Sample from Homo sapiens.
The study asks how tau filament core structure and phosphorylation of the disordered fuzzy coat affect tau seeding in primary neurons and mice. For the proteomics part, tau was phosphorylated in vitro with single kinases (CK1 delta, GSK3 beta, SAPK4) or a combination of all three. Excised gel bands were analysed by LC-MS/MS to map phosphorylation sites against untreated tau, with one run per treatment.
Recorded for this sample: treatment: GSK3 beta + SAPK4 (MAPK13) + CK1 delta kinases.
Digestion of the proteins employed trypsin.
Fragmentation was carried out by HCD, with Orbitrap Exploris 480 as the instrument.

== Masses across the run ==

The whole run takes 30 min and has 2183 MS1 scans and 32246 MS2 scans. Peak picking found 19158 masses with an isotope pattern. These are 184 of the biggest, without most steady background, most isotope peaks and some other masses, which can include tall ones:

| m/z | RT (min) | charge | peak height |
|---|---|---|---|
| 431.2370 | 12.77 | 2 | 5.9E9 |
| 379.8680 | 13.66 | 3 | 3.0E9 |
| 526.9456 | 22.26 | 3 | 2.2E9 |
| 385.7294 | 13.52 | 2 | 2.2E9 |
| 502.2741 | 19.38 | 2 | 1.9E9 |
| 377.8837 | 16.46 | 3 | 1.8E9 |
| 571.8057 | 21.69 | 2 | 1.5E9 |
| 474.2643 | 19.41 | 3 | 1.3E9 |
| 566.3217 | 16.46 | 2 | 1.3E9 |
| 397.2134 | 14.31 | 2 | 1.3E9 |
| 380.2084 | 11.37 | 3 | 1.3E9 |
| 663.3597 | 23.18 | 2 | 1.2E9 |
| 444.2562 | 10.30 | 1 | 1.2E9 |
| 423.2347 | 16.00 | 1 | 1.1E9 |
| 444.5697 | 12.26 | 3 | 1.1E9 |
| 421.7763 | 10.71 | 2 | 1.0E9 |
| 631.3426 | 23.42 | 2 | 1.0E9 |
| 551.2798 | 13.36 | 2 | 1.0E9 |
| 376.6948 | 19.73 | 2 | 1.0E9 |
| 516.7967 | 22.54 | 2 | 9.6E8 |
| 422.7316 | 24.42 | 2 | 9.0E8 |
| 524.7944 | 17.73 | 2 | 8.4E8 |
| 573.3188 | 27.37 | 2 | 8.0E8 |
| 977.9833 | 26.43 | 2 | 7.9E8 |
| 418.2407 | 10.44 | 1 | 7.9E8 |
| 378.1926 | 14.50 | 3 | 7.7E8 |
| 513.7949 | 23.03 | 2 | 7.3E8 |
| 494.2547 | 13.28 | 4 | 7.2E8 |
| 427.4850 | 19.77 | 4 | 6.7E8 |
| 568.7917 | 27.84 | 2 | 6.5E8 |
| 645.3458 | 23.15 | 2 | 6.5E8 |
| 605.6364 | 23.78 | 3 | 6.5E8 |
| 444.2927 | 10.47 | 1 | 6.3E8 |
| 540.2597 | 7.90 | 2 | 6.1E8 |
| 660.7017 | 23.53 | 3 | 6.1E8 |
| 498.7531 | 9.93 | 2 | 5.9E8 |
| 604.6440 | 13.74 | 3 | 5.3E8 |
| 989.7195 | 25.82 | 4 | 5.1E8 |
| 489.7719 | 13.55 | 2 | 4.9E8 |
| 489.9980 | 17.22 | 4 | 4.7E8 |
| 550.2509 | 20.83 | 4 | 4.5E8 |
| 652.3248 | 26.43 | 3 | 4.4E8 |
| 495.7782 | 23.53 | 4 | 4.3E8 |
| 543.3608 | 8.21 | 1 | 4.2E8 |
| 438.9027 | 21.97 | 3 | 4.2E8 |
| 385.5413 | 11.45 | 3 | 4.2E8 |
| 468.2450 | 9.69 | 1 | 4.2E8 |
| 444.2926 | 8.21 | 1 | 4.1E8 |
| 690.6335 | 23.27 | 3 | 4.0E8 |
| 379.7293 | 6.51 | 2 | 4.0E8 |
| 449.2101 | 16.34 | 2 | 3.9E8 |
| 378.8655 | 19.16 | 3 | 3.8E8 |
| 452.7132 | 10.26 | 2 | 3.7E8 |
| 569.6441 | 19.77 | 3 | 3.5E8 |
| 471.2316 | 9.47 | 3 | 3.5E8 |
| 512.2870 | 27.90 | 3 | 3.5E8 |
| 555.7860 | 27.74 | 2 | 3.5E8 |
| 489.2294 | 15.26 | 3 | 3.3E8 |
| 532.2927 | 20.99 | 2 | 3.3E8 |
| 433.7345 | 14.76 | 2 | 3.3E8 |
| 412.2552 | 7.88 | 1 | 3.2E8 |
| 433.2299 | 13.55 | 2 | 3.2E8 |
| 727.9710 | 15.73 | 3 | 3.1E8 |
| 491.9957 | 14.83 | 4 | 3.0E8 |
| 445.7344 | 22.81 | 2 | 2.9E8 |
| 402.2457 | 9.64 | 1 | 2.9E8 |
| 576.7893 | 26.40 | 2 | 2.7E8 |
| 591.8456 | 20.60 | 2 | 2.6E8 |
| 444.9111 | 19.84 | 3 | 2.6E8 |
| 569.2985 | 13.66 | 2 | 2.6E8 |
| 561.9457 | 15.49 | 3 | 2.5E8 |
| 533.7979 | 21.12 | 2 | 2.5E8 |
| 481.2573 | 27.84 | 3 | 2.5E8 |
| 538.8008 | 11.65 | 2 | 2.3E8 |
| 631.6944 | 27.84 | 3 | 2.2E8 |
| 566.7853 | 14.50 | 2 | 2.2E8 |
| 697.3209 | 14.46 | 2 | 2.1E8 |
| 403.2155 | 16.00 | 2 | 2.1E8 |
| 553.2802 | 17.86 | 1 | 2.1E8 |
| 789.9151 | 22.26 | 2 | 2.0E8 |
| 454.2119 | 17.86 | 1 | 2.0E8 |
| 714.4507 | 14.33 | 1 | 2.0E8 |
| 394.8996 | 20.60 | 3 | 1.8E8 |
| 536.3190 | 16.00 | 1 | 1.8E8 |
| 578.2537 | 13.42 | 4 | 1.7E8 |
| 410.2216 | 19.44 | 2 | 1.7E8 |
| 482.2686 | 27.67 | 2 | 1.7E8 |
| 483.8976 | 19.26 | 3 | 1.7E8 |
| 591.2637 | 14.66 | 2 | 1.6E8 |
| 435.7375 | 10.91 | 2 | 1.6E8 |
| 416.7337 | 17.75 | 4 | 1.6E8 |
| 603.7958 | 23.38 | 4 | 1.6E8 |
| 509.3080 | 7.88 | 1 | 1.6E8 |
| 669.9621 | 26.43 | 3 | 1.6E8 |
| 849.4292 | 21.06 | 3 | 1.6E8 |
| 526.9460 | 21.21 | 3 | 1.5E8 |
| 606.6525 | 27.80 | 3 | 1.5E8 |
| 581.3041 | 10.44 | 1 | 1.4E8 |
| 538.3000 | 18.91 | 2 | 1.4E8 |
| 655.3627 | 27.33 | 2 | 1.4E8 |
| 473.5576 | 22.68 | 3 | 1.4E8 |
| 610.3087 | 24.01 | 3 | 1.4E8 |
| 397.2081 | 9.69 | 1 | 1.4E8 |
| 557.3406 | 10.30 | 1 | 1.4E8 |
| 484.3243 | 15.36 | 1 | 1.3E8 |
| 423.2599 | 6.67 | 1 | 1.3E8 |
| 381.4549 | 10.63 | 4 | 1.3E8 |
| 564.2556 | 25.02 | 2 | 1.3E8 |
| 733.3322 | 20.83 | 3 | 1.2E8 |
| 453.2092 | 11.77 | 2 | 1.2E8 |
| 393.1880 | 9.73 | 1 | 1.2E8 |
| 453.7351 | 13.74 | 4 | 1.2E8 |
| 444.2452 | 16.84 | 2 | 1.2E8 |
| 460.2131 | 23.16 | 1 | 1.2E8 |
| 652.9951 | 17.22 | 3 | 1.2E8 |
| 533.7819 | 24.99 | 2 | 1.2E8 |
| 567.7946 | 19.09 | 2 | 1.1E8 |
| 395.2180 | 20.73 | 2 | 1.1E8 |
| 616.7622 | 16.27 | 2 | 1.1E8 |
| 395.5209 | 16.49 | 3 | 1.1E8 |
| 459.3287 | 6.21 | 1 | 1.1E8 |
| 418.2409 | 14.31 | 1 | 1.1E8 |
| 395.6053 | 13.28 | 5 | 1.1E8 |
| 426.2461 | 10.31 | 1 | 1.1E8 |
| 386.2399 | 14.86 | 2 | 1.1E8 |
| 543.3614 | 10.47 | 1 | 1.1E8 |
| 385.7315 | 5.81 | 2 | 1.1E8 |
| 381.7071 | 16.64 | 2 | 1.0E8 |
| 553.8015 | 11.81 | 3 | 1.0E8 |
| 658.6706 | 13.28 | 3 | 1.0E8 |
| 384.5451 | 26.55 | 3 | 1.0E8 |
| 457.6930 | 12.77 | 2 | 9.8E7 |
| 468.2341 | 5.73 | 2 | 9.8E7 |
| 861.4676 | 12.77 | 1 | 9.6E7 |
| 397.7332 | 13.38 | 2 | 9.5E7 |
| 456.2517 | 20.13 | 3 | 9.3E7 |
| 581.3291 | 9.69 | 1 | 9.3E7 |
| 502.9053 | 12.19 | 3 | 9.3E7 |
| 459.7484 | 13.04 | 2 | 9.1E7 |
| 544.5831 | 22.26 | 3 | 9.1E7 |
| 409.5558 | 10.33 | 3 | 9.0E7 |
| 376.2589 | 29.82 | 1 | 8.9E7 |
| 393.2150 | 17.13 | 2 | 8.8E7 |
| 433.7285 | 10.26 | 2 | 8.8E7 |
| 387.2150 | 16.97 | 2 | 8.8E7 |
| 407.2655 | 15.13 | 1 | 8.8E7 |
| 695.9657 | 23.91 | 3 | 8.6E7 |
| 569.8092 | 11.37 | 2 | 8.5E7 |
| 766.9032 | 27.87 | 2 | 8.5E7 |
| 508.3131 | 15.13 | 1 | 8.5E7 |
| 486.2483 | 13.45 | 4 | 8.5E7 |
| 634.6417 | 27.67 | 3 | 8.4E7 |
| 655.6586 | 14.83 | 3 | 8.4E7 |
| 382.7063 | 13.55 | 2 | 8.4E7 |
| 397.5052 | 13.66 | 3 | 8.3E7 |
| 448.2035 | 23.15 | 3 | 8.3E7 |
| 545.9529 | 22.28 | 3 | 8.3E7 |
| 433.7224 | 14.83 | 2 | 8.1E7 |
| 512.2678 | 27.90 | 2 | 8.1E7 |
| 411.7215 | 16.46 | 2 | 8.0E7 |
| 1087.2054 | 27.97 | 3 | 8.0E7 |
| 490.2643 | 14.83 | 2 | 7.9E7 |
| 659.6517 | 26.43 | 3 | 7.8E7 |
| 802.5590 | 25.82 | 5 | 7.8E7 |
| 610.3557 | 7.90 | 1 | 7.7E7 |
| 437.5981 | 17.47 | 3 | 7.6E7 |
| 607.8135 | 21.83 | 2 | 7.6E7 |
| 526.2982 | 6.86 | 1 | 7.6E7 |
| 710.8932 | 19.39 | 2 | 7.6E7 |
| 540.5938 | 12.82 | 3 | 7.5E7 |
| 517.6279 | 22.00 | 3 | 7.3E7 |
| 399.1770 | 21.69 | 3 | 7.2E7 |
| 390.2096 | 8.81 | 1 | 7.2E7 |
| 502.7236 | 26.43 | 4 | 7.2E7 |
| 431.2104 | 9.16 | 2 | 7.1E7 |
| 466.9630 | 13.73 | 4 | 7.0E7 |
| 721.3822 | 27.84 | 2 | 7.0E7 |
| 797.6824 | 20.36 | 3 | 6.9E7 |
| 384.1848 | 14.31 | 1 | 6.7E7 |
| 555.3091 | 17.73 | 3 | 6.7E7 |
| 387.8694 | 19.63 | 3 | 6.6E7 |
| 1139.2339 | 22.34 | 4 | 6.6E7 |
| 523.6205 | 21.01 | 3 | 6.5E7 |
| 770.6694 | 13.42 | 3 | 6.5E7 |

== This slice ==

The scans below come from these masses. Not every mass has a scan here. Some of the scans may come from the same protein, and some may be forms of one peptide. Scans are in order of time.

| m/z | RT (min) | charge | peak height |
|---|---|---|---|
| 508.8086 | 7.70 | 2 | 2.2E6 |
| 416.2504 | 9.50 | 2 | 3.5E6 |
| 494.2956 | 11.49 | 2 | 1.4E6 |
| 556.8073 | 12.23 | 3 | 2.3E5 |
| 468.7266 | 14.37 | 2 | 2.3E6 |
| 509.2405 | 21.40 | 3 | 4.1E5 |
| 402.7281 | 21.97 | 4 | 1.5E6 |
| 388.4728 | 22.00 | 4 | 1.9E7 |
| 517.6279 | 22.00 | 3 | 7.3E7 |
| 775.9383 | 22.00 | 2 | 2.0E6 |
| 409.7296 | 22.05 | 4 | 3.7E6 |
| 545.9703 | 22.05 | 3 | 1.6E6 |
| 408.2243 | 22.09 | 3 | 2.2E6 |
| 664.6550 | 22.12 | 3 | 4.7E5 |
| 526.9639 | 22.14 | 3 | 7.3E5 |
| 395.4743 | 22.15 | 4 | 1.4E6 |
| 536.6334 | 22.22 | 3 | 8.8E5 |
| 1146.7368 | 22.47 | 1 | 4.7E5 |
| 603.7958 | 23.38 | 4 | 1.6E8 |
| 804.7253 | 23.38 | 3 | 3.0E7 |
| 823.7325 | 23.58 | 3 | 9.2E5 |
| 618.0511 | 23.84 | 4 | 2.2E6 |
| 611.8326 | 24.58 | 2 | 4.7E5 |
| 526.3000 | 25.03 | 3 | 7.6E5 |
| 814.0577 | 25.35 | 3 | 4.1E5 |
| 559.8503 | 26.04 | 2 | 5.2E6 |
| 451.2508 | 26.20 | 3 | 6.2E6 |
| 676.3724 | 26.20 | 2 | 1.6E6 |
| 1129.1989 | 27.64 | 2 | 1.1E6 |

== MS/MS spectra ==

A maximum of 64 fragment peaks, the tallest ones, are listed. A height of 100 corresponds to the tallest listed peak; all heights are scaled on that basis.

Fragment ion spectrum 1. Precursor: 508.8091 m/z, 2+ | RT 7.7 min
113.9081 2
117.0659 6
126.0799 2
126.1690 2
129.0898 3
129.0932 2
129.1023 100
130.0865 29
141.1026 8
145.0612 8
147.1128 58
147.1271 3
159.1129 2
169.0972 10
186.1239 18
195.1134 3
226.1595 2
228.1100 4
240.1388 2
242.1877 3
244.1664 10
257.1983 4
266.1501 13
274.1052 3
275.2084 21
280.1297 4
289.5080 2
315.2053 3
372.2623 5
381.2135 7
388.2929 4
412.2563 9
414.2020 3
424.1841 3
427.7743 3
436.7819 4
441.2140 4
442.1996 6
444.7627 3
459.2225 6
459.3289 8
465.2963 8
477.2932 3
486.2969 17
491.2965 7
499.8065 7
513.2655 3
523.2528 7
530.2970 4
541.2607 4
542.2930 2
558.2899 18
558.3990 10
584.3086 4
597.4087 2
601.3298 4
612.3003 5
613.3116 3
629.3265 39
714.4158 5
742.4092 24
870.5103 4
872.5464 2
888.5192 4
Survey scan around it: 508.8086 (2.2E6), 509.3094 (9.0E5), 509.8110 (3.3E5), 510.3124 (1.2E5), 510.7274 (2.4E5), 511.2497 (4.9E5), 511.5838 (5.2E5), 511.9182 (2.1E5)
Peak identities:
y1-H2O	129.1023
y1	147.1128
b6	629.3265
y1-NH3	130.0865
b7	742.4092
y2	275.2084
b5	558.2899
y5	558.3990
b2	145.0612
y4	459.3289
y8 2+	465.2963
p-H2O 2+	499.8065
b4-NH3	442.1996
a2	117.0659
b4	459.2225
y6 2+	372.2623
b6-NH3	612.3003
a7	714.4158
a5	530.2970
b5-NH3	541.2607
y2-H2O	257.1983
b8	870.5103
y3	388.2929
y7 2+	436.7819
a6	601.3298
b4-H2O	441.2140
y7-H2O 2+	427.7743
b3	274.1052
internal IK	242.1877
y7	872.5464
Best match: SGEK(+57.02)VAIKK
P(correct): 75%
Close rivals: something else - 25%
From: Mitogen-activated protein kinase 13 (MAPK13, O15264), if the peptide is right

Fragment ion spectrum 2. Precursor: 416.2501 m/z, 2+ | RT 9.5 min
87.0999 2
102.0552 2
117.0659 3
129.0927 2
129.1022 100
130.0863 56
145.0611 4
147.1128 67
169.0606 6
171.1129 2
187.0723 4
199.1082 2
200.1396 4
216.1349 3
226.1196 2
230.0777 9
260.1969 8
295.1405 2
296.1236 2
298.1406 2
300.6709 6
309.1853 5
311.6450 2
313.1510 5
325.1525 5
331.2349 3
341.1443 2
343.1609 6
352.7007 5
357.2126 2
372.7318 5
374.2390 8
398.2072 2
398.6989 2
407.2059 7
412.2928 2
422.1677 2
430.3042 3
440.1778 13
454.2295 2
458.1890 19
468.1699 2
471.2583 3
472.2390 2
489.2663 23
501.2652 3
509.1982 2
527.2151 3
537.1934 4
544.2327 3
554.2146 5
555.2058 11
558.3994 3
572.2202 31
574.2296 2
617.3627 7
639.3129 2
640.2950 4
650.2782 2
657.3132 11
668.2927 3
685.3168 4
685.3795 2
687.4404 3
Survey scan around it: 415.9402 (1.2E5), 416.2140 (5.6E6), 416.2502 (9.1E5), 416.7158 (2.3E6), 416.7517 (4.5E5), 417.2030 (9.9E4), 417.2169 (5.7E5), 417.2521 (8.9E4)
Peak identities:
y1-H2O	129.1022
y1	147.1128
y1-NH3	130.0863
y2	260.1969
y7 2+	372.7318
b2	145.0611
b5	501.2652
y6	687.4404
y4	430.3042
a2	117.0659
y5	558.3994
y3	331.2349
b7	685.3795
immonium E	102.0552
internal EKV	357.2126
y4-H2O	412.2928
Best match: SGEKVAIK
P(correct): 99%
Close rivals: n/a
From: Mitogen-activated protein kinase 13 (MAPK13, O15264)

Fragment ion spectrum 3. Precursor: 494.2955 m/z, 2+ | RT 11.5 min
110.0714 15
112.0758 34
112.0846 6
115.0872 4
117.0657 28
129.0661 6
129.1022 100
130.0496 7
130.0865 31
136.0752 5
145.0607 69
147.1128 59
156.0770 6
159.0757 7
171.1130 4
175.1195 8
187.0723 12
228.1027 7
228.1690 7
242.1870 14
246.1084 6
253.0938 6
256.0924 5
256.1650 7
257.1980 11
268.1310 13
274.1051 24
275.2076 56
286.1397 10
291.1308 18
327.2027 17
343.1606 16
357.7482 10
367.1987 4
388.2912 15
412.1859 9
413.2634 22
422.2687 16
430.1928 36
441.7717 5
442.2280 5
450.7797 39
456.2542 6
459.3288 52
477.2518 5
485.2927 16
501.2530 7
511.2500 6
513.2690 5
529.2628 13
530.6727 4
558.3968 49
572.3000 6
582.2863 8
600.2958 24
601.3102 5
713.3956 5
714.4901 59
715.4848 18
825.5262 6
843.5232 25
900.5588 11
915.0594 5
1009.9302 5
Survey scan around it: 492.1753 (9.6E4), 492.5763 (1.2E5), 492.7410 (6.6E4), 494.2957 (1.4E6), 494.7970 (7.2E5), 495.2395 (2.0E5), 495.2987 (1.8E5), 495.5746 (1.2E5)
Against scan 2, the neutral mass is about 156.09 Da heavier. The peaks in common include that scan's b2 and y1. Moved by the same mass, divided by the ion's charge: scan 2's y5 to 714.4901 (y6 here), y6 to 843.5232 (y7 here), y7 2+ to 450.7797 (y8 2+ here).
Peak identities:
y1-H2O	129.1022
b2	145.0607
y1	147.1128
y6	714.4901
y2	275.2076
y4	459.3288
y5	558.3968
y8 2+	450.7797
b4	430.1928
y1-NH3	130.0865
a2	117.0657
y7	843.5232
b3	274.1051
b6	600.2958
y7-H2O 2+	413.2634
internal K(+27.99)VA	327.2027
internal GEK(+27.99)	343.1606
p-H2O 2+	485.2927
y7 2+	422.2687
y3	388.2912
internal IK	242.1870
internal EK(+27.99)-H2O	268.1310
b5	529.2628
internal GE	187.0723
y8	900.5588
y2-H2O	257.1980
y6 2+	357.7482
internal EK(+27.99)	286.1397
b4-H2O	412.1859
b6-H2O	582.2863
internal K(+27.99)V	256.1650
internal GE-CO	159.0757
internal K(+27.99)V-CO	228.1690
b5-H2O	511.2500
y7-H2O	825.5262
a6	572.3000
a3	246.1084
internal GEK(+27.99)V	442.2280
b3-H2O	256.0924
y8-H2O 2+	441.7717
internal VA	171.1130
Best match: SGEK(+27.99)VAIKK
P(correct): 90%
Close rivals: n/a
From: Mitogen-activated protein kinase 13 (MAPK13, O15264)

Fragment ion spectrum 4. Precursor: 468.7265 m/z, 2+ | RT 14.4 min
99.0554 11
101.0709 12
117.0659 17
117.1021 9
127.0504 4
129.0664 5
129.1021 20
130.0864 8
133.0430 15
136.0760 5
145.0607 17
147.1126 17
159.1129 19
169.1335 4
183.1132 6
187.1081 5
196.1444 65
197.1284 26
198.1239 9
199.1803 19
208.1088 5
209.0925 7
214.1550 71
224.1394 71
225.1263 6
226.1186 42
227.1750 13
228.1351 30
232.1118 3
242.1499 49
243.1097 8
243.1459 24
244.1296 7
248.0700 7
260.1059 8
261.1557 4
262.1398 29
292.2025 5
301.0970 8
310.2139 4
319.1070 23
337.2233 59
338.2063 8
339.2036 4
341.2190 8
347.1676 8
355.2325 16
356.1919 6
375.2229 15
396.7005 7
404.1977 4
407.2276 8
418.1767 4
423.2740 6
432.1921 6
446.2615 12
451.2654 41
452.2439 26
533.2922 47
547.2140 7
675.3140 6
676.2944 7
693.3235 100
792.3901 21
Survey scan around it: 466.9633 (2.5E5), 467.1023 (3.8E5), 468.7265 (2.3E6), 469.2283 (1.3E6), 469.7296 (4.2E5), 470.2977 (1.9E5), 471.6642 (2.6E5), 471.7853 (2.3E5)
Peak identities:
y6	693.3235
y5	533.2922
b3-H2O	226.1186
y2	262.1398
internal C(+57.02)SA	319.1070
y7	792.3901
y1-H2O	129.1021
y1	147.1126
b2	145.0607
a2	117.0659
immonium C(cam)	133.0430
y3	375.2229
y4	446.2615
y6 2+	347.1676
internal C(+57.02)SA-H2O	301.0970
y1-NH3	130.0864
y6-NH3	676.2944
b3	244.1296
y7 2+	396.7005
b7	675.3140
internal C(+57.02)SAI	432.1921
b2-H2O	127.0504
internal VC(+57.02)SA	418.1767
Best match: GSVC(+57.02)SAIDK
P(correct): 99%
Close rivals: n/a
From: Mitogen-activated protein kinase 13 (MAPK13, O15264)

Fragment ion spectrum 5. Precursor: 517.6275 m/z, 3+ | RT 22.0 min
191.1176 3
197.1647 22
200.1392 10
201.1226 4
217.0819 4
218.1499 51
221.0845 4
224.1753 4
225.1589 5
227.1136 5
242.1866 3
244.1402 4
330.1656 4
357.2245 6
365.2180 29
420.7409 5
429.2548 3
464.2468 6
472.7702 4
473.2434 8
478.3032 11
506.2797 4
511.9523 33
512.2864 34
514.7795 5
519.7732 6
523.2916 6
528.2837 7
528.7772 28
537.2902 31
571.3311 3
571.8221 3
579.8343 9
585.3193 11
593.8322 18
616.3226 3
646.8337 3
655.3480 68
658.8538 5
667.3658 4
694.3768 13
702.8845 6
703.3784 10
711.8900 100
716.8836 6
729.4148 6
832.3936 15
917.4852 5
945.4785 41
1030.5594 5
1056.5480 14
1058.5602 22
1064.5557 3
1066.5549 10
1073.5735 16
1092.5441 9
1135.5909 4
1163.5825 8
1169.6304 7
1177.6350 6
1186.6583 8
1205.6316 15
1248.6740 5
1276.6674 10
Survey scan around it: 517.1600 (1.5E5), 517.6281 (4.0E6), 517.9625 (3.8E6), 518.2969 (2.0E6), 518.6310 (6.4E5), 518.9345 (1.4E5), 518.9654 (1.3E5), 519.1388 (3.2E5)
Peak identities:
y12 2+	711.8900
y11 2+	655.3480
y2	218.1499
p-NH3 3+ M+1	512.2864
p-NH3 3+	511.9523
b9 2+	537.2902
y3	365.2180
b9-NH3 2+	528.7772
b10 2+	593.8322
b9	1073.5735
y10-NH3	1205.6316
b9-NH3	1056.5480
y6	694.3768
b10-NH3 2+	585.3193
y4	478.3032
y2-H2O	200.1392
y12-NH3 2+	703.3784
y9	1066.5549
b10	1186.6583
b9-H2O 2+	528.2837
b10-NH3	1169.6304
b12 2+	702.8845
internal LSR	357.2245
b7-NH3 2+	420.7409
b2-NH3	225.1589
b11-NH3 2+	658.8538
internal SE	217.0819
internal SR	244.1402
b8 2+	472.7702
b2-H2O	224.1753
y2-NH3	201.1226
b11 2+	667.3658
internal SEI	330.1656
y11-NH3 2+	646.8337
b2	242.1866
b7 2+	429.2548
Best match: KLSRPFQSEIFAK
P(correct): 99%
Close rivals: n/a
From: Mitogen-activated protein kinase 13 (MAPK13, O15264)

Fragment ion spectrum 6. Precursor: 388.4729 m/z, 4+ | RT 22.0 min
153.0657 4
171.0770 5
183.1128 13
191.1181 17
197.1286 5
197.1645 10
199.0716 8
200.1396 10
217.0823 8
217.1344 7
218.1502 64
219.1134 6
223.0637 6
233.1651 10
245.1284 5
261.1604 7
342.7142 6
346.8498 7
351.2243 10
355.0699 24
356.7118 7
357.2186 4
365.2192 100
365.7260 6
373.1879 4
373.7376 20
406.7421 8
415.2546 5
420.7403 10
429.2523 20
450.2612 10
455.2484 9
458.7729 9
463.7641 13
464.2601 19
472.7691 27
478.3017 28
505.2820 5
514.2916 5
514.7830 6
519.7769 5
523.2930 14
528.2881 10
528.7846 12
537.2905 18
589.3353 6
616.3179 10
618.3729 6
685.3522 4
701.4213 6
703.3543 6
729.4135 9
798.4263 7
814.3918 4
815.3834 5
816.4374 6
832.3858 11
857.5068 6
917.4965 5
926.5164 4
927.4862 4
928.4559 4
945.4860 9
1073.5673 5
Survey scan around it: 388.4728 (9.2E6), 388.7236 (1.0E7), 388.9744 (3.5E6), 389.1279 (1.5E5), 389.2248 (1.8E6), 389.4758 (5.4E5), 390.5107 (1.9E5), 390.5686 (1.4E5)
The same neutral mass as scan 5, in a different charge state and at about the same time. Recurring here: scan 5's b7 2+, b8 2+, b9, b9 2+, y2, y3 and y4.
Peak identities:
y3	365.2192
y2	218.1502
y4	478.3017
b8 2+	472.7691
b7 2+	429.2523
b8-NH3 2+	464.2601
b9 2+	537.2905
internal FA-CO	191.1181
y3 2+	183.1128
b8-H2O 2+	463.7641
b9-H2O 2+ M+1	528.7846
internal IF-CO	233.1651
b7-NH3 2+	420.7403
b9-H2O 2+	528.2881
y2-H2O	200.1396
internal SE	217.0823
internal SE-H2O	199.0716
internal PF-CO	217.1344
internal IF	261.1604
b6-NH3 2+	356.7118
internal FA	219.1134
b7	857.5068
y5-H2O	589.3353
internal PF	245.1284
b9	1073.5673
internal PFQ	373.1879
b8-H2O	926.5164
Best match: KLSRPFQSEIFAK
P(correct): 90%
Close rivals: n/a
From: Mitogen-activated protein kinase 13 (MAPK13, O15264)

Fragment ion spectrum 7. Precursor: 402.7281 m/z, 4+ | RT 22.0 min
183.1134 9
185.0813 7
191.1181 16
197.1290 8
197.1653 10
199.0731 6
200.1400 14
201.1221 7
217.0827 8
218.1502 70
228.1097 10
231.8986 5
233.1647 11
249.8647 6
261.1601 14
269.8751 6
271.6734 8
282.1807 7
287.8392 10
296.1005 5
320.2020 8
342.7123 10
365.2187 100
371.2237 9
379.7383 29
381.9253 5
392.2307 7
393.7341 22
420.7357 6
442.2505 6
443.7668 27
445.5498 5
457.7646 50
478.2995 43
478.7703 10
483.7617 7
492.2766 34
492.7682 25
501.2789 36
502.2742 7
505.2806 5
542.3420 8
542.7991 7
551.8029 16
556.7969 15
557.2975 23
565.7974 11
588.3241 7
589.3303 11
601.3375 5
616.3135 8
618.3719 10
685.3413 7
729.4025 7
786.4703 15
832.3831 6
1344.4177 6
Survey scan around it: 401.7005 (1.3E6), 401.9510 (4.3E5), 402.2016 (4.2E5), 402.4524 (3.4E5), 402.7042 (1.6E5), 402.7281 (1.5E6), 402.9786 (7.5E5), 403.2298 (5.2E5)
Peak identities:
y3	365.2187
y2	218.1502
b7 2+	457.7646
y4	478.2995
b8 2+	501.2789
b8-H2O 2+	492.2766
b8-NH3 2+	492.7682
b9-NH3 2+	557.2975
b6 2+	393.7341
b9-H2O 2+	556.7969
b6	786.4703
y2-H2O	200.1400
internal IF	261.1601
internal IF-CO	233.1647
y5-H2O	589.3303
b9 2+	565.7974
y3 2+	183.1134
b4	542.3420
b5 2+	320.2020
internal SE	217.0827
b4 2+	271.6734
y2-NH3	201.1221
b2-NH3	282.1807
internal SE-H2O	199.0731
Best match: (+57.02)-KLSRPFQSEIFAK
P(correct): 40%
Close rivals: K(+57.02)LSRPFQSEIFAK - 35%; something else - 25%
The peaks do not settle the modification site.
From: Mitogen-activated protein kinase 13 (MAPK13, O15264), if the peptide is right

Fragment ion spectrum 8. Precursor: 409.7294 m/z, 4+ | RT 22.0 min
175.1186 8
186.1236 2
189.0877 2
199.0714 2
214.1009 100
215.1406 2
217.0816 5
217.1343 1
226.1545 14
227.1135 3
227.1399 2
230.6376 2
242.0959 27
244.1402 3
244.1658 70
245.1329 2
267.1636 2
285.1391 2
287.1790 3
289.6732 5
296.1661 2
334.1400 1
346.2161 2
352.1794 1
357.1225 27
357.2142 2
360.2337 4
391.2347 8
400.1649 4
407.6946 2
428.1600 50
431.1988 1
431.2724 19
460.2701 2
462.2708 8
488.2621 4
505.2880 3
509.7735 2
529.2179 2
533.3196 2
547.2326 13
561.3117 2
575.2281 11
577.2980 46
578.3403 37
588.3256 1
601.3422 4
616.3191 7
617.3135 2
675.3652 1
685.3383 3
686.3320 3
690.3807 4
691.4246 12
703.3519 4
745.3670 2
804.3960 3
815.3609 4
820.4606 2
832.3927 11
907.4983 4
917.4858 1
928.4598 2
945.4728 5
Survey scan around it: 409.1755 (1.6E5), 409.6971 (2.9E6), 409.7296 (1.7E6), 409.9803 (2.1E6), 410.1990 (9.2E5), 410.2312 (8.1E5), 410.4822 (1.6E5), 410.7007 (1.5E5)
Peak identities:
y4	578.3403
y3	431.2724
y5	691.4246
y1	175.1186
y4 2+	289.6732
b8	945.4728
b5	601.3422
y7	907.4983
y2	360.2337
y5 2+	346.2161
y6	820.4606
y8-NH3 2+	509.7735
y4-NH3	561.3117
b8-NH3	928.4598
a8	917.4858
Best match: LSRPFQSEIFAK(+57.02)R
P(correct): 90%
Close rivals: n/a
From: Mitogen-activated protein kinase 13 (MAPK13, O15264)

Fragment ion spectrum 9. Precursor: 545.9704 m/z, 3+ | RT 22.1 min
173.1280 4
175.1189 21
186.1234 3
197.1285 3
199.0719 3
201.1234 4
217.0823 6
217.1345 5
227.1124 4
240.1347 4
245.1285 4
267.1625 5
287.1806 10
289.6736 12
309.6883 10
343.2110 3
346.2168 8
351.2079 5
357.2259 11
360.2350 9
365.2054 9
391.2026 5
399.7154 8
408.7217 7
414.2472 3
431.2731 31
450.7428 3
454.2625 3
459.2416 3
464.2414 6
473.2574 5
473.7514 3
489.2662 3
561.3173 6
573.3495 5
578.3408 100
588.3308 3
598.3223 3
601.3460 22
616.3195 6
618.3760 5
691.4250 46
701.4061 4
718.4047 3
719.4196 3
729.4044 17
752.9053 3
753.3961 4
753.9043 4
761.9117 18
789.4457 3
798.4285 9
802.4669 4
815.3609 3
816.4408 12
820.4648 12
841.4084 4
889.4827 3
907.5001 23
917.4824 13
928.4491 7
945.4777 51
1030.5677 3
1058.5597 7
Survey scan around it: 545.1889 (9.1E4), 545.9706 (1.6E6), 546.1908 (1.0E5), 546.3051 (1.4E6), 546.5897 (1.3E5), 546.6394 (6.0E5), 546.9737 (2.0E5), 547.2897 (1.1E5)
The same neutral mass as scan 8, in a different charge state and at about the same time. Recurring here: scan 8's y2, y3, y4, y4 2+, y5, y5 2+, y6 and y7.
Peak identities:
y4	578.3408
b8	945.4777
y5	691.4250
y3	431.2731
y7	907.5001
b5	601.3460
y1	175.1189
y12 2+	761.9117
b6	729.4044
a8	917.4824
y4 2+	289.6736
b7	816.4408
y6	820.4648
b3	357.2259
y2	360.2350
b7-H2O	798.4285
b6 2+	365.2054
b7-H2O 2+	399.7154
y5 2+	346.2168
b9	1058.5597
b8-NH3	928.4491
b7 2+	408.7217
y4-NH3	561.3173
b8-H2O 2+	464.2414
internal SE	217.0823
a5	573.3495
internal PF-CO	217.1345
b2	201.1234
a6	701.4061
y12-NH3 2+ M+1	753.9043
a2	173.1280
internal PF	245.1285
y12-NH3 2+	753.3961
y7-H2O	889.4827
a9	1030.5677
y12-H2O 2+	752.9053
internal SE-H2O	199.0719
y2-NH3	343.2110
y3-NH3	414.2472
Best match: LSRPFQSEIFAK(+57.02)R
P(correct): 90%
Close rivals: n/a
From: Mitogen-activated protein kinase 13 (MAPK13, O15264)

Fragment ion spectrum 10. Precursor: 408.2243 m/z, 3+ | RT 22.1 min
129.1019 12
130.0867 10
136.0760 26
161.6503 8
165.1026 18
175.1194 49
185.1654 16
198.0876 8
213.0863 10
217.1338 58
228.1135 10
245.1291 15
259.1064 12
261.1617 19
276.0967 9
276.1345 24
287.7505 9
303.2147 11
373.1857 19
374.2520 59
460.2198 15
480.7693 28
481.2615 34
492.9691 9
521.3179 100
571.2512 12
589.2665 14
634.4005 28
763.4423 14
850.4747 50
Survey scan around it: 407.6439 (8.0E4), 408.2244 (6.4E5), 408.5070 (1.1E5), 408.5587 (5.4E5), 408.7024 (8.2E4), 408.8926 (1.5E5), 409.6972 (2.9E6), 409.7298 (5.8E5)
Peak identities:
y4	521.3179
y3	374.2520
a2	217.1338
y7	850.4747
y1	175.1194
y8-NH3 2+	481.2615
y5	634.4005
y8-H2O 2+	480.7693
internal FQ	276.1345
y4 2+	261.1617
b3	373.1857
b4	460.2198
b2	245.1291
y6	763.4423
b5	589.2665
b5-H2O	571.2512
y2	303.2147
Best match: PFQSEIFAKR
P(correct): 50%
Close rivals: PFQSELFAKR - 50%
Mass alone cannot separate the I and L versions.
From: Mitogen-activated protein kinase 13 (MAPK13, O15264) (or a close relative)

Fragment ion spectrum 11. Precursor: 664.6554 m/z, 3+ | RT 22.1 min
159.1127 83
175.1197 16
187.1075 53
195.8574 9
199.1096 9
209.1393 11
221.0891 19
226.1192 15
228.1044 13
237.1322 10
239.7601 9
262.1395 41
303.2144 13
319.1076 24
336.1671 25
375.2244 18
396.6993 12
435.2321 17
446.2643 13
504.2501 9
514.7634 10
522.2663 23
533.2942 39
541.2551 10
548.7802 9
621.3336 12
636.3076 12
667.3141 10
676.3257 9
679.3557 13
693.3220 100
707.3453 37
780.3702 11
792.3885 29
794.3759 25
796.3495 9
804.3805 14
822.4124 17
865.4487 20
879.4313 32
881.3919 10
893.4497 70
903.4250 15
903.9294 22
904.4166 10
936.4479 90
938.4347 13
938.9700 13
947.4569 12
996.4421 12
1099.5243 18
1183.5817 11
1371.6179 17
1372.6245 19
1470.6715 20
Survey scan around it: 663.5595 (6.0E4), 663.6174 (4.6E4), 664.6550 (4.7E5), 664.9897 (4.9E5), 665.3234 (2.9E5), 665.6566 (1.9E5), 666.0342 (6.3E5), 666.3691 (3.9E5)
Compared with scan 4, this peptide measures about 1055.51 Da heavier. The peaks in common include scan 4's y2, y3, y4, y5, y6, y7 and y7 2+.
Peak identities:
y6	693.3220
y9	936.4479
a2	159.1127
b10	893.4497
b2	187.1075
y2	262.1395
y5	533.2942
y8	879.4313
y7	792.3885
internal PTH	336.1671
internal C(+57.02)SA	319.1076
b5	522.2663
y18 2+ M+1	903.9294
y15	1470.6715
a10	865.4487
y14 M+1	1372.6245
y3	375.2244
y10	1099.5243
internal PTHV	435.2321
b9	822.4124
y14	1371.6179
y18 2+	903.4250
y16 2+	804.3805
y19-NH3 2+	938.4347
y4	446.2643
y7 2+	396.6993
b6	621.3336
internal HV-CO	209.1393
y10-H2O 2+	541.2551
internal HV	237.1322
b5-H2O	504.2501
internal PT	199.1096
Best match: VSPTHVGSGAYGSVC(+57.02)SAIDK
P(correct): 99%
Close rivals: n/a
From: Mitogen-activated protein kinase 13 (MAPK13, O15264)

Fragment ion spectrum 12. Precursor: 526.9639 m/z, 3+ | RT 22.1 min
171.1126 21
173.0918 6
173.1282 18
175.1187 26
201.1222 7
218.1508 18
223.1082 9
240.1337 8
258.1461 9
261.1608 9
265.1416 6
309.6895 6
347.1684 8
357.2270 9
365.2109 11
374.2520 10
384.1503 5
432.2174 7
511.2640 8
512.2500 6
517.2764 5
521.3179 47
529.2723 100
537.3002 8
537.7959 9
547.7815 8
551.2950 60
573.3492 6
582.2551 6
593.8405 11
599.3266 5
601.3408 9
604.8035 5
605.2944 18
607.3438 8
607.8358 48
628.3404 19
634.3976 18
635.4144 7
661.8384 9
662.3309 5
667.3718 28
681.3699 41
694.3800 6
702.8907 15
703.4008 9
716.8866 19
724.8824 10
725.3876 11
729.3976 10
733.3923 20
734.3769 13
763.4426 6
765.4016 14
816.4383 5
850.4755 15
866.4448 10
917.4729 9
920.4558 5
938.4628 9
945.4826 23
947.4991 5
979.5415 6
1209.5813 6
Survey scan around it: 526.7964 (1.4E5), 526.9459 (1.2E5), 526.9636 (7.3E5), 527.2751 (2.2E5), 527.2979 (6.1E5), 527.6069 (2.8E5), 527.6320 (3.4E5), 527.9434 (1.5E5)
Relative to scan 8, the neutral mass is about 57.02 Da lighter. Shared peaks include scan 8's b5, b8 and y1. Moved by the same mass, divided by the ion's charge: that scan's y3 to 374.2520, y4 to 521.3179, y4 2+ to 261.1608, y5 to 634.3976, y6 to 763.4426.
Peak identities:
y4	521.3179
y11-NH3 2+	681.3699
y1	175.1187
b8	945.4826
y12 2+	733.3923
a2	173.1282
y5	634.3976
b12 2+	702.8907
y7	850.4755
y12-NH3 2+ M+1	725.3876
b6 2+	365.2109
b6	729.3976
y3	374.2520
y12-NH3 2+	724.8824
y4 2+	261.1608
b5	601.3408
b3	357.2270
b2	201.1222
a5	573.3492
b12-NH3 2+	694.3800
y6	763.4426
b7	816.4383
Best match: LSRPFQSEIFAKR
P(correct): 99%
Close rivals: n/a
From: Mitogen-activated protein kinase 13 (MAPK13, O15264)

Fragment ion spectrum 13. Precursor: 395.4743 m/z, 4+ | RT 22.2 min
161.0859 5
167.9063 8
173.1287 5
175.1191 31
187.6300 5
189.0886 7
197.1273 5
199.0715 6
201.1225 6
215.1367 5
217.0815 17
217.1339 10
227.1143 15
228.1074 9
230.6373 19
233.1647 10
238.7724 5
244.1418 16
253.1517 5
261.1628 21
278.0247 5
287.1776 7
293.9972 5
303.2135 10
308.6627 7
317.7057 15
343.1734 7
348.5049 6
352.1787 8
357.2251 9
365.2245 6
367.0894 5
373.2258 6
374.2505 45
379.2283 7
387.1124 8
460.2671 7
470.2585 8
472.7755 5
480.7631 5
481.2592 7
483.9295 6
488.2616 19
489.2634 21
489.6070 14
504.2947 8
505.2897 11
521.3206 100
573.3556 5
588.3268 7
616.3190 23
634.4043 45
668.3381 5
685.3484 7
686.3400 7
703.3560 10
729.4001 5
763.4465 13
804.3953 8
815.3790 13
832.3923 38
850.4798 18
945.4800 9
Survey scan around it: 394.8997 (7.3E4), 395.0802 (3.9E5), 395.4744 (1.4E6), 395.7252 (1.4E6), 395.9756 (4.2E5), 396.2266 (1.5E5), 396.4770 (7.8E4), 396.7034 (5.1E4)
The same neutral mass as scan 12, in a different charge state and at about the same time. The peaks in common include scan 12's b8, y1, y3, y4, y4 2+, y5, y6 and y7.
Peak identities:
y4	521.3206
y5	634.4043
y3	374.2505
y1	175.1191
y4 2+	261.1628
internal SRPF	488.2616
y7	850.4798
internal SE	217.0815
internal SR	244.1418
y5 2+	317.7057
y6	763.4465
y2	303.2135
b8	945.4800
b3	357.2251
y4-NH3	504.2947
internal SE-CO	189.0886
y8-NH3 2+	481.2592
b2	201.1225
y6-H2O 2+	373.2258
internal SE-H2O	199.0715
a2	173.1287
y3 2+	187.6300
b6	729.4001
y8-H2O 2+	480.7631
Best match: LSRPFQSEIFAKR
P(correct): 99%
Close rivals: n/a
From: Mitogen-activated protein kinase 13 (MAPK13, O15264)

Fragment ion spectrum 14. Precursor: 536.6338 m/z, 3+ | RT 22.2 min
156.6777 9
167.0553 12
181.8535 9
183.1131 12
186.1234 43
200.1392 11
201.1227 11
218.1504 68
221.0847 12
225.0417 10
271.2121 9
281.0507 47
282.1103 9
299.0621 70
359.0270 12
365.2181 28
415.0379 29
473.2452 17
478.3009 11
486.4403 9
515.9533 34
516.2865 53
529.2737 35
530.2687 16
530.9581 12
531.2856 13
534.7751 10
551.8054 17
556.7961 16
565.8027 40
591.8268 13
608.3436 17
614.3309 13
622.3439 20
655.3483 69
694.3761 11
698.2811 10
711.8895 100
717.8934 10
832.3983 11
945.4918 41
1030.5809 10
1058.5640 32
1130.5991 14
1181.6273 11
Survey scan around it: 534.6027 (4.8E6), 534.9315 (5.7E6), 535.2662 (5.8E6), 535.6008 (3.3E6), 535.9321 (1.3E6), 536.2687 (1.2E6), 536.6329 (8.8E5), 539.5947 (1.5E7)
Compared with scan 6, this peptide measures about 57.02 Da heavier. Shared peaks include scan 6's y2, y3, y3 2+ and y4. Moved by the same mass, divided by the ion's charge: scan 6's b9 to 1130.5991, b9 2+ to 565.8027.
Peak identities:
y12 2+	711.8895
y11 2+	655.3483
y2	218.1504
b9 2+	565.8027
y3	365.2181
b10 2+	622.3439
b9-H2O 2+	556.7961
b9	1130.5991
y3 2+	183.1131
p-NH3 3+	530.9581
y6	694.3761
y4	478.3009
y2-H2O	200.1392
y2-NH3	201.1227
a2	271.2121
Best match: K(+57.02)LSRPFQSEIFAK
P(correct): 75%
Close rivals: (+57.02)-KLSRPFQSEIFAK - 15%
The peaks do not settle the modification site.
From: Mitogen-activated protein kinase 13 (MAPK13, O15264)

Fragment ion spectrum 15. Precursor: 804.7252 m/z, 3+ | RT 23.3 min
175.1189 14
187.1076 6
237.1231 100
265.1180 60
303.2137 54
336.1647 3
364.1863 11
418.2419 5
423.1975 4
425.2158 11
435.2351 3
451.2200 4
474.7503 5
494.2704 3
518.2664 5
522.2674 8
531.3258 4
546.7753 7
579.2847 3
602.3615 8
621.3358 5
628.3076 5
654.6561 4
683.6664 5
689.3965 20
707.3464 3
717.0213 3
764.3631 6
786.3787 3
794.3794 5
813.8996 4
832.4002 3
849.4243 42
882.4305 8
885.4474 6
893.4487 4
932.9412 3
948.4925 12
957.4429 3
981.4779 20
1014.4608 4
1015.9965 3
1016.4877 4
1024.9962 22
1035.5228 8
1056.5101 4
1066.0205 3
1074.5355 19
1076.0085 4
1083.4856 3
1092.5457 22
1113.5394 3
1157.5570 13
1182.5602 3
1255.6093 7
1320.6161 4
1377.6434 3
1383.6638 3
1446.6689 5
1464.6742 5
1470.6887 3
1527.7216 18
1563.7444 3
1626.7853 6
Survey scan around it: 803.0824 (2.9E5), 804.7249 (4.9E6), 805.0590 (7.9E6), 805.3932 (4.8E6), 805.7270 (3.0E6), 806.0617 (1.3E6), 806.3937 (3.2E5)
Peak identities:
a2	237.1231
b2	265.1180
y2	303.2137
y7	849.4243
y20 2+	1024.9962
y10	1092.5457
y19 2+	981.4779
y6	689.3965
y21 2+	1074.5355
y15	1527.7216
y1	175.1189
b12	1157.5570
y8	948.4925
y7 2+	425.2158
b3	364.1863
y9	1035.5228
y5	602.3615
y17 2+	882.4305
y10 2+	546.7753
y11	1255.6093
y15 2+	764.3631
b8	885.4474
y16	1626.7853
internal VS	187.1076
y3	418.2419
y20 3+	683.6664
b15	1464.6742
b15-H2O	1446.6689
y9 2+	518.2664
y8 2+	474.7503
y11 2+	628.3076
b13	1320.6161
y20-NH3 2+	1016.4877
y4	531.3258
y16 2+	813.8996
b4	451.2200
internal SPTH	423.1975
y13	1383.6638
y21-NH3 2+	1066.0205
internal PTH	336.1647
b14	1377.6434
b7	786.3787
internal PTHV	435.2351
y20-H2O 2+	1015.9965
y7-NH3	832.4002
b12 2+	579.2847
y14	1470.6887
b16	1563.7444
Best match: TYVSPTHVGSGAYGSVC(+57.02)SAIDKR
P(correct): 99%
Close rivals: n/a
From: Mitogen-activated protein kinase 13 (MAPK13, O15264)

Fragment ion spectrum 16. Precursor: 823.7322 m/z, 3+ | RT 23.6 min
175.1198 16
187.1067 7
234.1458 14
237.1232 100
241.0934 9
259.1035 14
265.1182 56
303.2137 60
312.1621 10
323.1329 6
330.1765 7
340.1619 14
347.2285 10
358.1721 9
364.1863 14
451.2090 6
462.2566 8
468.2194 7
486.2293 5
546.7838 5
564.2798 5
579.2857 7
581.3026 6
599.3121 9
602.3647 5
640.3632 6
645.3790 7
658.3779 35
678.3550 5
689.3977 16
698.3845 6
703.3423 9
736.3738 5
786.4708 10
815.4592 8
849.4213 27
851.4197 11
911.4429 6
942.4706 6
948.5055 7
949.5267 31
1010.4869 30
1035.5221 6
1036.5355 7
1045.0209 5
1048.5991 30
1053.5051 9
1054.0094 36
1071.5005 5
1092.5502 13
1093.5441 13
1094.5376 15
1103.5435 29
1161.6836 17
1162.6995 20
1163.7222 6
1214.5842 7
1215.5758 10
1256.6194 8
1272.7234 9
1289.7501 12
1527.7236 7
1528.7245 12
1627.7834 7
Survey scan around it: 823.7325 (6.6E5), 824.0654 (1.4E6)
Against scan 15, the neutral mass is about 57.02 Da heavier. Shared peaks include scan 15's y5, y6, y7, y8, y9, y10, y10 2+ and y15. Shifted by that mass, divided by the ion's charge: scan 15's b8 to 942.4706, b12 to 1214.5842, y20 2+ to 1053.5051.
Peak identities:
a2	237.1232
y2	303.2137
b2	265.1182
y7	849.4213
y6	689.3977
y1	175.1198
y21-NH3 2+	1094.5376
b3	364.1863
y10 M+1	1093.5441
y10	1092.5502
y15 M+1	1528.7245
y20 2+	1053.5051
b12	1214.5842
internal VS	187.1067
y8	948.5055
y15	1527.7236
y9	1035.5221
b8	942.4706
y10 2+	546.7838
y5	602.3647
Best match: TYVSPTH(+57.02)VGSGAYGSVC(+57.02)SAIDKR
P(correct): 70%
Close rivals: something else - 30%
From: Mitogen-activated protein kinase 13 (MAPK13, O15264), if the peptide is right

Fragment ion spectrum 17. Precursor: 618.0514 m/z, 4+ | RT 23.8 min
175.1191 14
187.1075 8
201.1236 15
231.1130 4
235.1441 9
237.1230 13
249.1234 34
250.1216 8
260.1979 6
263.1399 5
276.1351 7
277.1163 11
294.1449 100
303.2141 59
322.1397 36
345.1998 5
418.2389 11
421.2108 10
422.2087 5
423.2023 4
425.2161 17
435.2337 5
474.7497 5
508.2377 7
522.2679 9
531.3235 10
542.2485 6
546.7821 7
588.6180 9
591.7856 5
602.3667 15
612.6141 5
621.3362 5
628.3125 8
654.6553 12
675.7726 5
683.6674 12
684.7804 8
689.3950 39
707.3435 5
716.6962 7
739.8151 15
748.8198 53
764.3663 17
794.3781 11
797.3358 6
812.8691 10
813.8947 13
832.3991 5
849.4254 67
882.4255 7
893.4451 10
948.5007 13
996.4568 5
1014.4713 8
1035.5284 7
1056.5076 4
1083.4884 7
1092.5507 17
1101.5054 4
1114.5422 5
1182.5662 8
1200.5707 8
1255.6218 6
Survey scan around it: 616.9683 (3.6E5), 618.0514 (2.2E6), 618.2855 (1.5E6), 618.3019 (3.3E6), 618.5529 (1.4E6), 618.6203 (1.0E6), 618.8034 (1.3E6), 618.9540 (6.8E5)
Relative to scan 15, this peptide measures about 57.02 Da heavier. Shared peaks include that scan's y10, y10 2+, y11, y11 2+, y15 2+, y16 2+, y17 2+ and y20 3+. Shifted by that mass: scan 15's b2 to 322.1397, b3 to 421.2108, b4 to 508.2377.
Peak identities:
a2	294.1449
y7	849.4254
y2	303.2141
y6	689.3950
b2	322.1397
y15 2+	764.3663
y7 2+	425.2161
y10	1092.5507
y5	602.3667
y1	175.1191
y16 2+	813.8947
y8	948.5007
y20 3+	683.6674
y19 3+	654.6553
y3	418.2389
b3	421.2108
y4	531.3235
internal YV-CO	235.1441
y17 3+	588.6180
y11 2+	628.3125
internal VS	187.1075
y21 3+	716.6962
y10 2+	546.7821
y9	1035.5284
b4	508.2377
y17 2+	882.4255
y11	1255.6218
y7-NH3	832.3991
b7 2+	422.2087
internal PTHV	435.2337
y6 2+	345.1998
y8 2+	474.7497
internal YV	263.1399
internal SPTH	423.2023
Best match: (+57.02)-TYVSPTHVGSGAYGSVC(+57.02)SAIDKR
P(correct): 70%
Close rivals: something else - 30%
From: Mitogen-activated protein kinase 13 (MAPK13, O15264), if the peptide is right

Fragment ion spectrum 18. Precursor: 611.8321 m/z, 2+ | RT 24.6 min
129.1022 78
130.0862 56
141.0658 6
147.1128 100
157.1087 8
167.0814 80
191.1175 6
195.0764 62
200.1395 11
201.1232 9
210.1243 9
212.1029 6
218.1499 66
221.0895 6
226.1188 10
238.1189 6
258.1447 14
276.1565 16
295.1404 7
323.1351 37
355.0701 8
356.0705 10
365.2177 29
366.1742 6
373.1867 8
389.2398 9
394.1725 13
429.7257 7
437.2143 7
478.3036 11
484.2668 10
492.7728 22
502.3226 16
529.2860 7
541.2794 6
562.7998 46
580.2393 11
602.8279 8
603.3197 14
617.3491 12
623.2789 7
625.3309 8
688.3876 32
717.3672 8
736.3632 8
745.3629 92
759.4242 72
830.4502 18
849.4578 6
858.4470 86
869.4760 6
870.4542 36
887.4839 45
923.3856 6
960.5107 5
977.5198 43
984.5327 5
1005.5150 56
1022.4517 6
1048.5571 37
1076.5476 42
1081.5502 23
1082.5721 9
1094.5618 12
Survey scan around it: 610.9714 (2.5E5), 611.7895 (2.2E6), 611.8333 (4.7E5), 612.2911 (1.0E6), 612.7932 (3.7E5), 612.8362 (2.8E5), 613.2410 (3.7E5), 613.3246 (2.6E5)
Peak identities:
y1	147.1128
b6	745.3629
b7	858.4470
y1-H2O	129.1022
y2	218.1499
y1-NH3	130.0862
b8	1005.5150
a8	977.5198
b9	1076.5476
y9-H2O	1048.5571
y3	365.2177
a7	830.4502
p-NH3 2+	603.3197
y2-H2O	200.1395
y4	478.3036
y2-NH3	201.1232
b6 2+	373.1867
p-H2O 2+	602.8279
a6	717.3672
b7 2+	429.7257
b4	529.2860
Best match: RPFQSEIFAK
P(correct): 50%
Close rivals: RPFQSELFAK - 50%
Mass alone cannot separate the I and L versions.
From: Mitogen-activated protein kinase 13 (MAPK13, O15264) (or a close relative)

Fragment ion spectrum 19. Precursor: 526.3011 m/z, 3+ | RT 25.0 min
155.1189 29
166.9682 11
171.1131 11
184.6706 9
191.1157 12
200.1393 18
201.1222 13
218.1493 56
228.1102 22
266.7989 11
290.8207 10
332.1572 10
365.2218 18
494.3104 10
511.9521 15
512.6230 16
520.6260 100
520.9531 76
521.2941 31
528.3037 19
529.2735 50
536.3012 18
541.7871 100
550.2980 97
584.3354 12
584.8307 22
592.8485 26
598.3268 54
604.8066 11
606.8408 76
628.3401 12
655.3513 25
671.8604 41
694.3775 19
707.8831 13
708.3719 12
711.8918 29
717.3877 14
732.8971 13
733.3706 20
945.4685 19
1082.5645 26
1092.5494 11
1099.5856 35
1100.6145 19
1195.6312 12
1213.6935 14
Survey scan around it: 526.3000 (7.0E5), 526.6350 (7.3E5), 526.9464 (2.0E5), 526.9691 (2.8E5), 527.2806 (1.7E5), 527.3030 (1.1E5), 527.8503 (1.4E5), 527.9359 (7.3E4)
Compared with scan 6, the neutral mass is about 26.02 Da heavier. Recurring here: that scan's y2 and y3. Shifted by that mass, divided by the ion's charge: that scan's b9 to 1099.5856, b9 2+ to 550.2980.
Peak identities:
b9-NH3 2+	541.7871
p-NH3 3+	520.6260
b9 2+	550.2980
b10 2+	606.8408
y2	218.1493
b10-NH3 2+	598.3268
b11-NH3 2+	671.8604
b9	1099.5856
b1	155.1189
y12 2+	711.8918
b9-NH3	1082.5645
y11 2+	655.3513
y6	694.3775
y2-H2O	200.1393
y3	365.2218
y2-NH3	201.1222
b10-NH3	1195.6312
b4-NH3	494.3104
Best match: (+26.02)-KLSRPFQSEIFAK
P(correct): 90%
Close rivals: n/a
From: Mitogen-activated protein kinase 13 (MAPK13, O15264)

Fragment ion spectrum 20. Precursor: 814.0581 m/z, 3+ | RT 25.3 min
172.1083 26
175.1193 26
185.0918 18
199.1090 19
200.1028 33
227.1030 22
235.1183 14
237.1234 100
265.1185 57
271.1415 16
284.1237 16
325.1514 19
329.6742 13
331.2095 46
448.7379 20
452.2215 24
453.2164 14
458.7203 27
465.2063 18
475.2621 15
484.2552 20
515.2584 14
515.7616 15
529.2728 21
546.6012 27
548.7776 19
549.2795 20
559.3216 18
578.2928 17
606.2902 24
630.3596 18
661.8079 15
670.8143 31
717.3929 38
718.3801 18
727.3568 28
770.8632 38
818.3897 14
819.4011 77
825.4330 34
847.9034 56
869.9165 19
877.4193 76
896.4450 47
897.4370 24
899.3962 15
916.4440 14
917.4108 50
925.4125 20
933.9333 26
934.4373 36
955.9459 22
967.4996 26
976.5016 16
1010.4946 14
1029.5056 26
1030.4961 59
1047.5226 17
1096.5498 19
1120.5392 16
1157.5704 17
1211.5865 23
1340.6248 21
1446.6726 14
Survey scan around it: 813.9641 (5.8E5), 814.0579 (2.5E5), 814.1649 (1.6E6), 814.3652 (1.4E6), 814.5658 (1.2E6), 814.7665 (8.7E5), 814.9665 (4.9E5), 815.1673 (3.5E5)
Against scan 15, this peptide measures about 28.00 Da heavier. The peaks in common include that scan's b2, b12 and y1. Moved by the same mass: that scan's y2 to 331.2095, y4 to 559.3216, y5 to 630.3596, y6 to 717.3929, y7 to 877.4193.
Peak identities:
a2	237.1234
y7	877.4193
y20-NH3 2+	1030.4961
b2	265.1185
y2	331.2095
y6	717.3929
b10	1029.5056
y1	175.1193
y5	630.3596
y4	559.3216
b12	1157.5704
y10	1120.5392
y8	976.5016
b10 2+ M+1	515.7616
b10 2+	515.2584
b15-H2O	1446.6726
Best match: TYVSPTHVGSGAYGSVC(+57.02)SAIDK(+27.99)R
P(correct): 90%
Close rivals: n/a
From: Mitogen-activated protein kinase 13 (MAPK13, O15264)

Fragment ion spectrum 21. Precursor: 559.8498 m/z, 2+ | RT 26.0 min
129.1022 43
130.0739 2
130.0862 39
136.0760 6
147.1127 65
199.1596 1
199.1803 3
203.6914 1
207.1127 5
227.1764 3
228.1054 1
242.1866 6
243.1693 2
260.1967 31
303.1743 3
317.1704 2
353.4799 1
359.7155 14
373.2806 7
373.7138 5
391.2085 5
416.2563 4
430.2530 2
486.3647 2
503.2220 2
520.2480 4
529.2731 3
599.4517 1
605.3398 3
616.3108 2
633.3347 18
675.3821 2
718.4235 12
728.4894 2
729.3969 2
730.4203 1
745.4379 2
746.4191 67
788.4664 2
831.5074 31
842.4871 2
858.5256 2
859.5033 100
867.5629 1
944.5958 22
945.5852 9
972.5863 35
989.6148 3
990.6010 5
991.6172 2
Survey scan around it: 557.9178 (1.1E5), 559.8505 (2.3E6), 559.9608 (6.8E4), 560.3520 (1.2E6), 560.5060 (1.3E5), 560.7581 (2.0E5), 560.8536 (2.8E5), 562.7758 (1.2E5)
Peak identities:
b7	859.5033
b6	746.4191
y1	147.1127
y1-H2O	129.1022
y1-NH3	130.0862
b8	972.5863
a7	831.5074
y2	260.1967
a8	944.5958
b5	633.3347
a6	718.4235
y3	373.2806
immonium Y	136.0760
y2-H2O	242.1866
a2	207.1127
b6 2+	373.7138
b3	391.2085
b4	520.2480
a5	605.3398
internal LL	227.1764
internal LL-CO	199.1803
b4-NH3	503.2220
b6-NH3	729.3969
b7 2+	430.2530
y4	486.3647
b5-NH3	616.3108
b5 2+	317.1704
y2-NH3	243.1693
y6	728.4894
y7-NH3	867.5629
y5	599.4517
Best match: AYRELLLLK
P(correct): 99%
Close rivals: n/a
From: Mitogen-activated protein kinase 13 (MAPK13, O15264)

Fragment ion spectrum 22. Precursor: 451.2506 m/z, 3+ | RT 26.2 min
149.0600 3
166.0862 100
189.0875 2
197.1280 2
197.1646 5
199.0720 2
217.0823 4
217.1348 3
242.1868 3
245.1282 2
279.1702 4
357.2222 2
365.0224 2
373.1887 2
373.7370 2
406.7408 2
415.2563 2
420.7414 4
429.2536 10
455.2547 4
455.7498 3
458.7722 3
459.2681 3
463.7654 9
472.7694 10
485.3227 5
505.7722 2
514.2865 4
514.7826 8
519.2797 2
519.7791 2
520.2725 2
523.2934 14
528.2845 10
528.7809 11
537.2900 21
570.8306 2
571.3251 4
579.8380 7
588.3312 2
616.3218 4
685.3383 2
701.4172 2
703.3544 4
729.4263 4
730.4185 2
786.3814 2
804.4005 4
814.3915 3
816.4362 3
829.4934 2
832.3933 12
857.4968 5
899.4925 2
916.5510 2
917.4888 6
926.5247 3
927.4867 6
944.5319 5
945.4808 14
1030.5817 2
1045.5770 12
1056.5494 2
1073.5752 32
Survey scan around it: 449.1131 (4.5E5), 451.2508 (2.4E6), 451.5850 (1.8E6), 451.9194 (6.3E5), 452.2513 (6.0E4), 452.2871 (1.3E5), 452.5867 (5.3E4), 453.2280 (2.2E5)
Compared with scan 5, the neutral mass is about 199.13 Da lighter. Recurring here: scan 5's b2, b7 2+, b8 2+, b9 and b9 2+. Moved by the same mass: that scan's y3 to 166.0862 (y1 here), y4 to 279.1702 (y2 here).
Peak identities:
y1	166.0862
b9	1073.5752
b9 2+	537.2900
a9	1045.5770
b9-NH3 2+	528.7809
b9-H2O 2+	528.2845
b8 2+	472.7694
b7 2+	429.2536
b8-H2O 2+	463.7654
b7	857.4968
b4	485.3227
b8	944.5319
b7-NH3 2+	420.7414
y2	279.1702
internal SE	217.0823
b8-H2O	926.5247
internal PF-CO	217.1348
b2	242.1868
internal SE-H2O	199.0720
internal PFQ	373.1887
internal PF	245.1282
b9-NH3	1056.5494
internal LSR	357.2222
internal SE-CO	189.0875
Best match: KLSRPFQSEIF
P(correct): 99%
Close rivals: n/a
From: Mitogen-activated protein kinase 13 (MAPK13, O15264)

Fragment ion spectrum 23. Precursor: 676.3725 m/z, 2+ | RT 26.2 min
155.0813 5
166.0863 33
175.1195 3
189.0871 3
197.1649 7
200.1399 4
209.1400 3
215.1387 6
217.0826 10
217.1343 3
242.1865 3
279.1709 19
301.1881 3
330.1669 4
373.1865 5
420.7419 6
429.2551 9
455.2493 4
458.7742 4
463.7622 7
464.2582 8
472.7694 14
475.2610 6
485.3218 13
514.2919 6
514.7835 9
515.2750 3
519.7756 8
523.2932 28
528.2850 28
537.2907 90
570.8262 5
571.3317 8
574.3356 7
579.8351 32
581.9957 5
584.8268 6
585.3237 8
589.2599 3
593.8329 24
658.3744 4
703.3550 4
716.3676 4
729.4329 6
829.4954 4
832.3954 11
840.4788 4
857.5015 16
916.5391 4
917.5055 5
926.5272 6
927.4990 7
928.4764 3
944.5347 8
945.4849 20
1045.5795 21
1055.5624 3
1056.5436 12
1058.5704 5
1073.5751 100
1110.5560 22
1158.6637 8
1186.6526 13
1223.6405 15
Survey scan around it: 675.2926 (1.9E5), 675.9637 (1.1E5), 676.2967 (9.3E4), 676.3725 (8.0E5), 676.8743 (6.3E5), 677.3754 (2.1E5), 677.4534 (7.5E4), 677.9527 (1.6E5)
Same neutral mass as scan 22, at another charge and at about the same time. Recurring here: that scan's b7, b7 2+, b8, b8 2+, b9, b9 2+, y1 and y2.
Peak identities:
b9	1073.5751
b9 2+	537.2907
y1	166.0863
b9-H2O 2+	528.2850
b10 2+	593.8329
y9	1110.5560
a9	1045.5795
y2	279.1709
b7	857.5015
y10	1223.6405
b8 2+	472.7694
b10	1186.6526
b4	485.3218
b9-NH3	1056.5436
internal SE	217.0826
b7 2+	429.2551
a10	1158.6637
b8-NH3 2+	464.2582
b8	944.5347
b10-NH3 2+	585.3237
b8-H2O 2+	463.7622
b8-NH3	927.4990
b6	729.4329
b7-NH3 2+	420.7419
b8-H2O	926.5272
b10-H2O 2+	584.8268
internal PFQ	373.1865
internal SEI	330.1669
b7-NH3	840.4788
a8	916.5391
internal PFQSE	589.2599
internal SE-CO	189.0871
b9-H2O	1055.5624
b2	242.1865
Best match: KLSRPFQSEIF
P(correct): 99%
Close rivals: n/a
From: Mitogen-activated protein kinase 13 (MAPK13, O15264)

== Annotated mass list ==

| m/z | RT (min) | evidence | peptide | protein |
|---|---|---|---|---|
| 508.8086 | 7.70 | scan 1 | SGEK(+57.02)VAIKK (uncertain) | MAPK13, if the peptide is right |
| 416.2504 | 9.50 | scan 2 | SGEKVAIK | MAPK13 |
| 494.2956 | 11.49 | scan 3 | SGEK(+27.99)VAIKK | MAPK13 |
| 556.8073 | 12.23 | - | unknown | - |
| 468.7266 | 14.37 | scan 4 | GSVC(+57.02)SAIDK | MAPK13 |
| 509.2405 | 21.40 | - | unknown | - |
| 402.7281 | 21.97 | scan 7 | (+57.02)-KLSRPFQSEIFAK (only a guess) | MAPK13, if the peptide is right |
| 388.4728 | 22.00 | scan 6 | KLSRPFQSEIFAK | MAPK13 |
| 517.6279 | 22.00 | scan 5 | KLSRPFQSEIFAK | MAPK13 |
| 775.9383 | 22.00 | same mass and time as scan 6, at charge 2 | KLSRPFQSEIFAK | MAPK13 |
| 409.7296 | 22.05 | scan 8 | LSRPFQSEIFAK(+57.02)R | MAPK13 |
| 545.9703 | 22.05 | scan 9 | LSRPFQSEIFAK(+57.02)R | MAPK13 |
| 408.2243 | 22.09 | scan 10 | PFQSEIFAKR (I or L uncertain) | MAPK13 (or a close relative) |
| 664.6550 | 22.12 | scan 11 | VSPTHVGSGAYGSVC(+57.02)SAIDK | MAPK13 |
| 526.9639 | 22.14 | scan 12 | LSRPFQSEIFAKR | MAPK13 |
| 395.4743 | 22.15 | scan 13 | LSRPFQSEIFAKR | MAPK13 |
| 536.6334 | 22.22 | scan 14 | K(+57.02)LSRPFQSEIFAK (site uncertain) | MAPK13 |
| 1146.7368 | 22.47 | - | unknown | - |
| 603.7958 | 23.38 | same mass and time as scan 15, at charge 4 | TYVSPTHVGSGAYGSVC(+57.02)SAIDKR | MAPK13 |
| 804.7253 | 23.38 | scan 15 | TYVSPTHVGSGAYGSVC(+57.02)SAIDKR | MAPK13 |
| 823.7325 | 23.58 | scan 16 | TYVSPTH(+57.02)VGSGAYGSVC(+57.02)SAIDKR (uncertain) | MAPK13, if the peptide is right |
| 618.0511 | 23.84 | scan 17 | (+57.02)-TYVSPTHVGSGAYGSVC(+57.02)SAIDKR (uncertain) | MAPK13, if the peptide is right |
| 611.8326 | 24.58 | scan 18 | RPFQSEIFAK (I or L uncertain) | MAPK13 (or a close relative) |
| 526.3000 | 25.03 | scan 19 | (+26.02)-KLSRPFQSEIFAK | MAPK13 |
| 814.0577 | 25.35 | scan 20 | TYVSPTHVGSGAYGSVC(+57.02)SAIDK(+27.99)R | MAPK13 |
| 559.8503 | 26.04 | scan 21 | AYRELLLLK | MAPK13 |
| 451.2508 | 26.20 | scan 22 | KLSRPFQSEIF | MAPK13 |
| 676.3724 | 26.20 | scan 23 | KLSRPFQSEIF | MAPK13 |
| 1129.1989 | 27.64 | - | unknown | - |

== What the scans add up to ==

- Scans 2, 3, 4, 5, 6, 8, 9, 10, 11, 12, 13, 14, 15, 18, 19, 20, 21, 22 and 23: 11 peptides of Mitogen-activated protein kinase 13 (MAPK13, O15264). These scans cover residues 24-77 of its 365 residues. 2 of the peptides could also come from a close relative. Scans 1, 7, 16 and 17 may belong here too.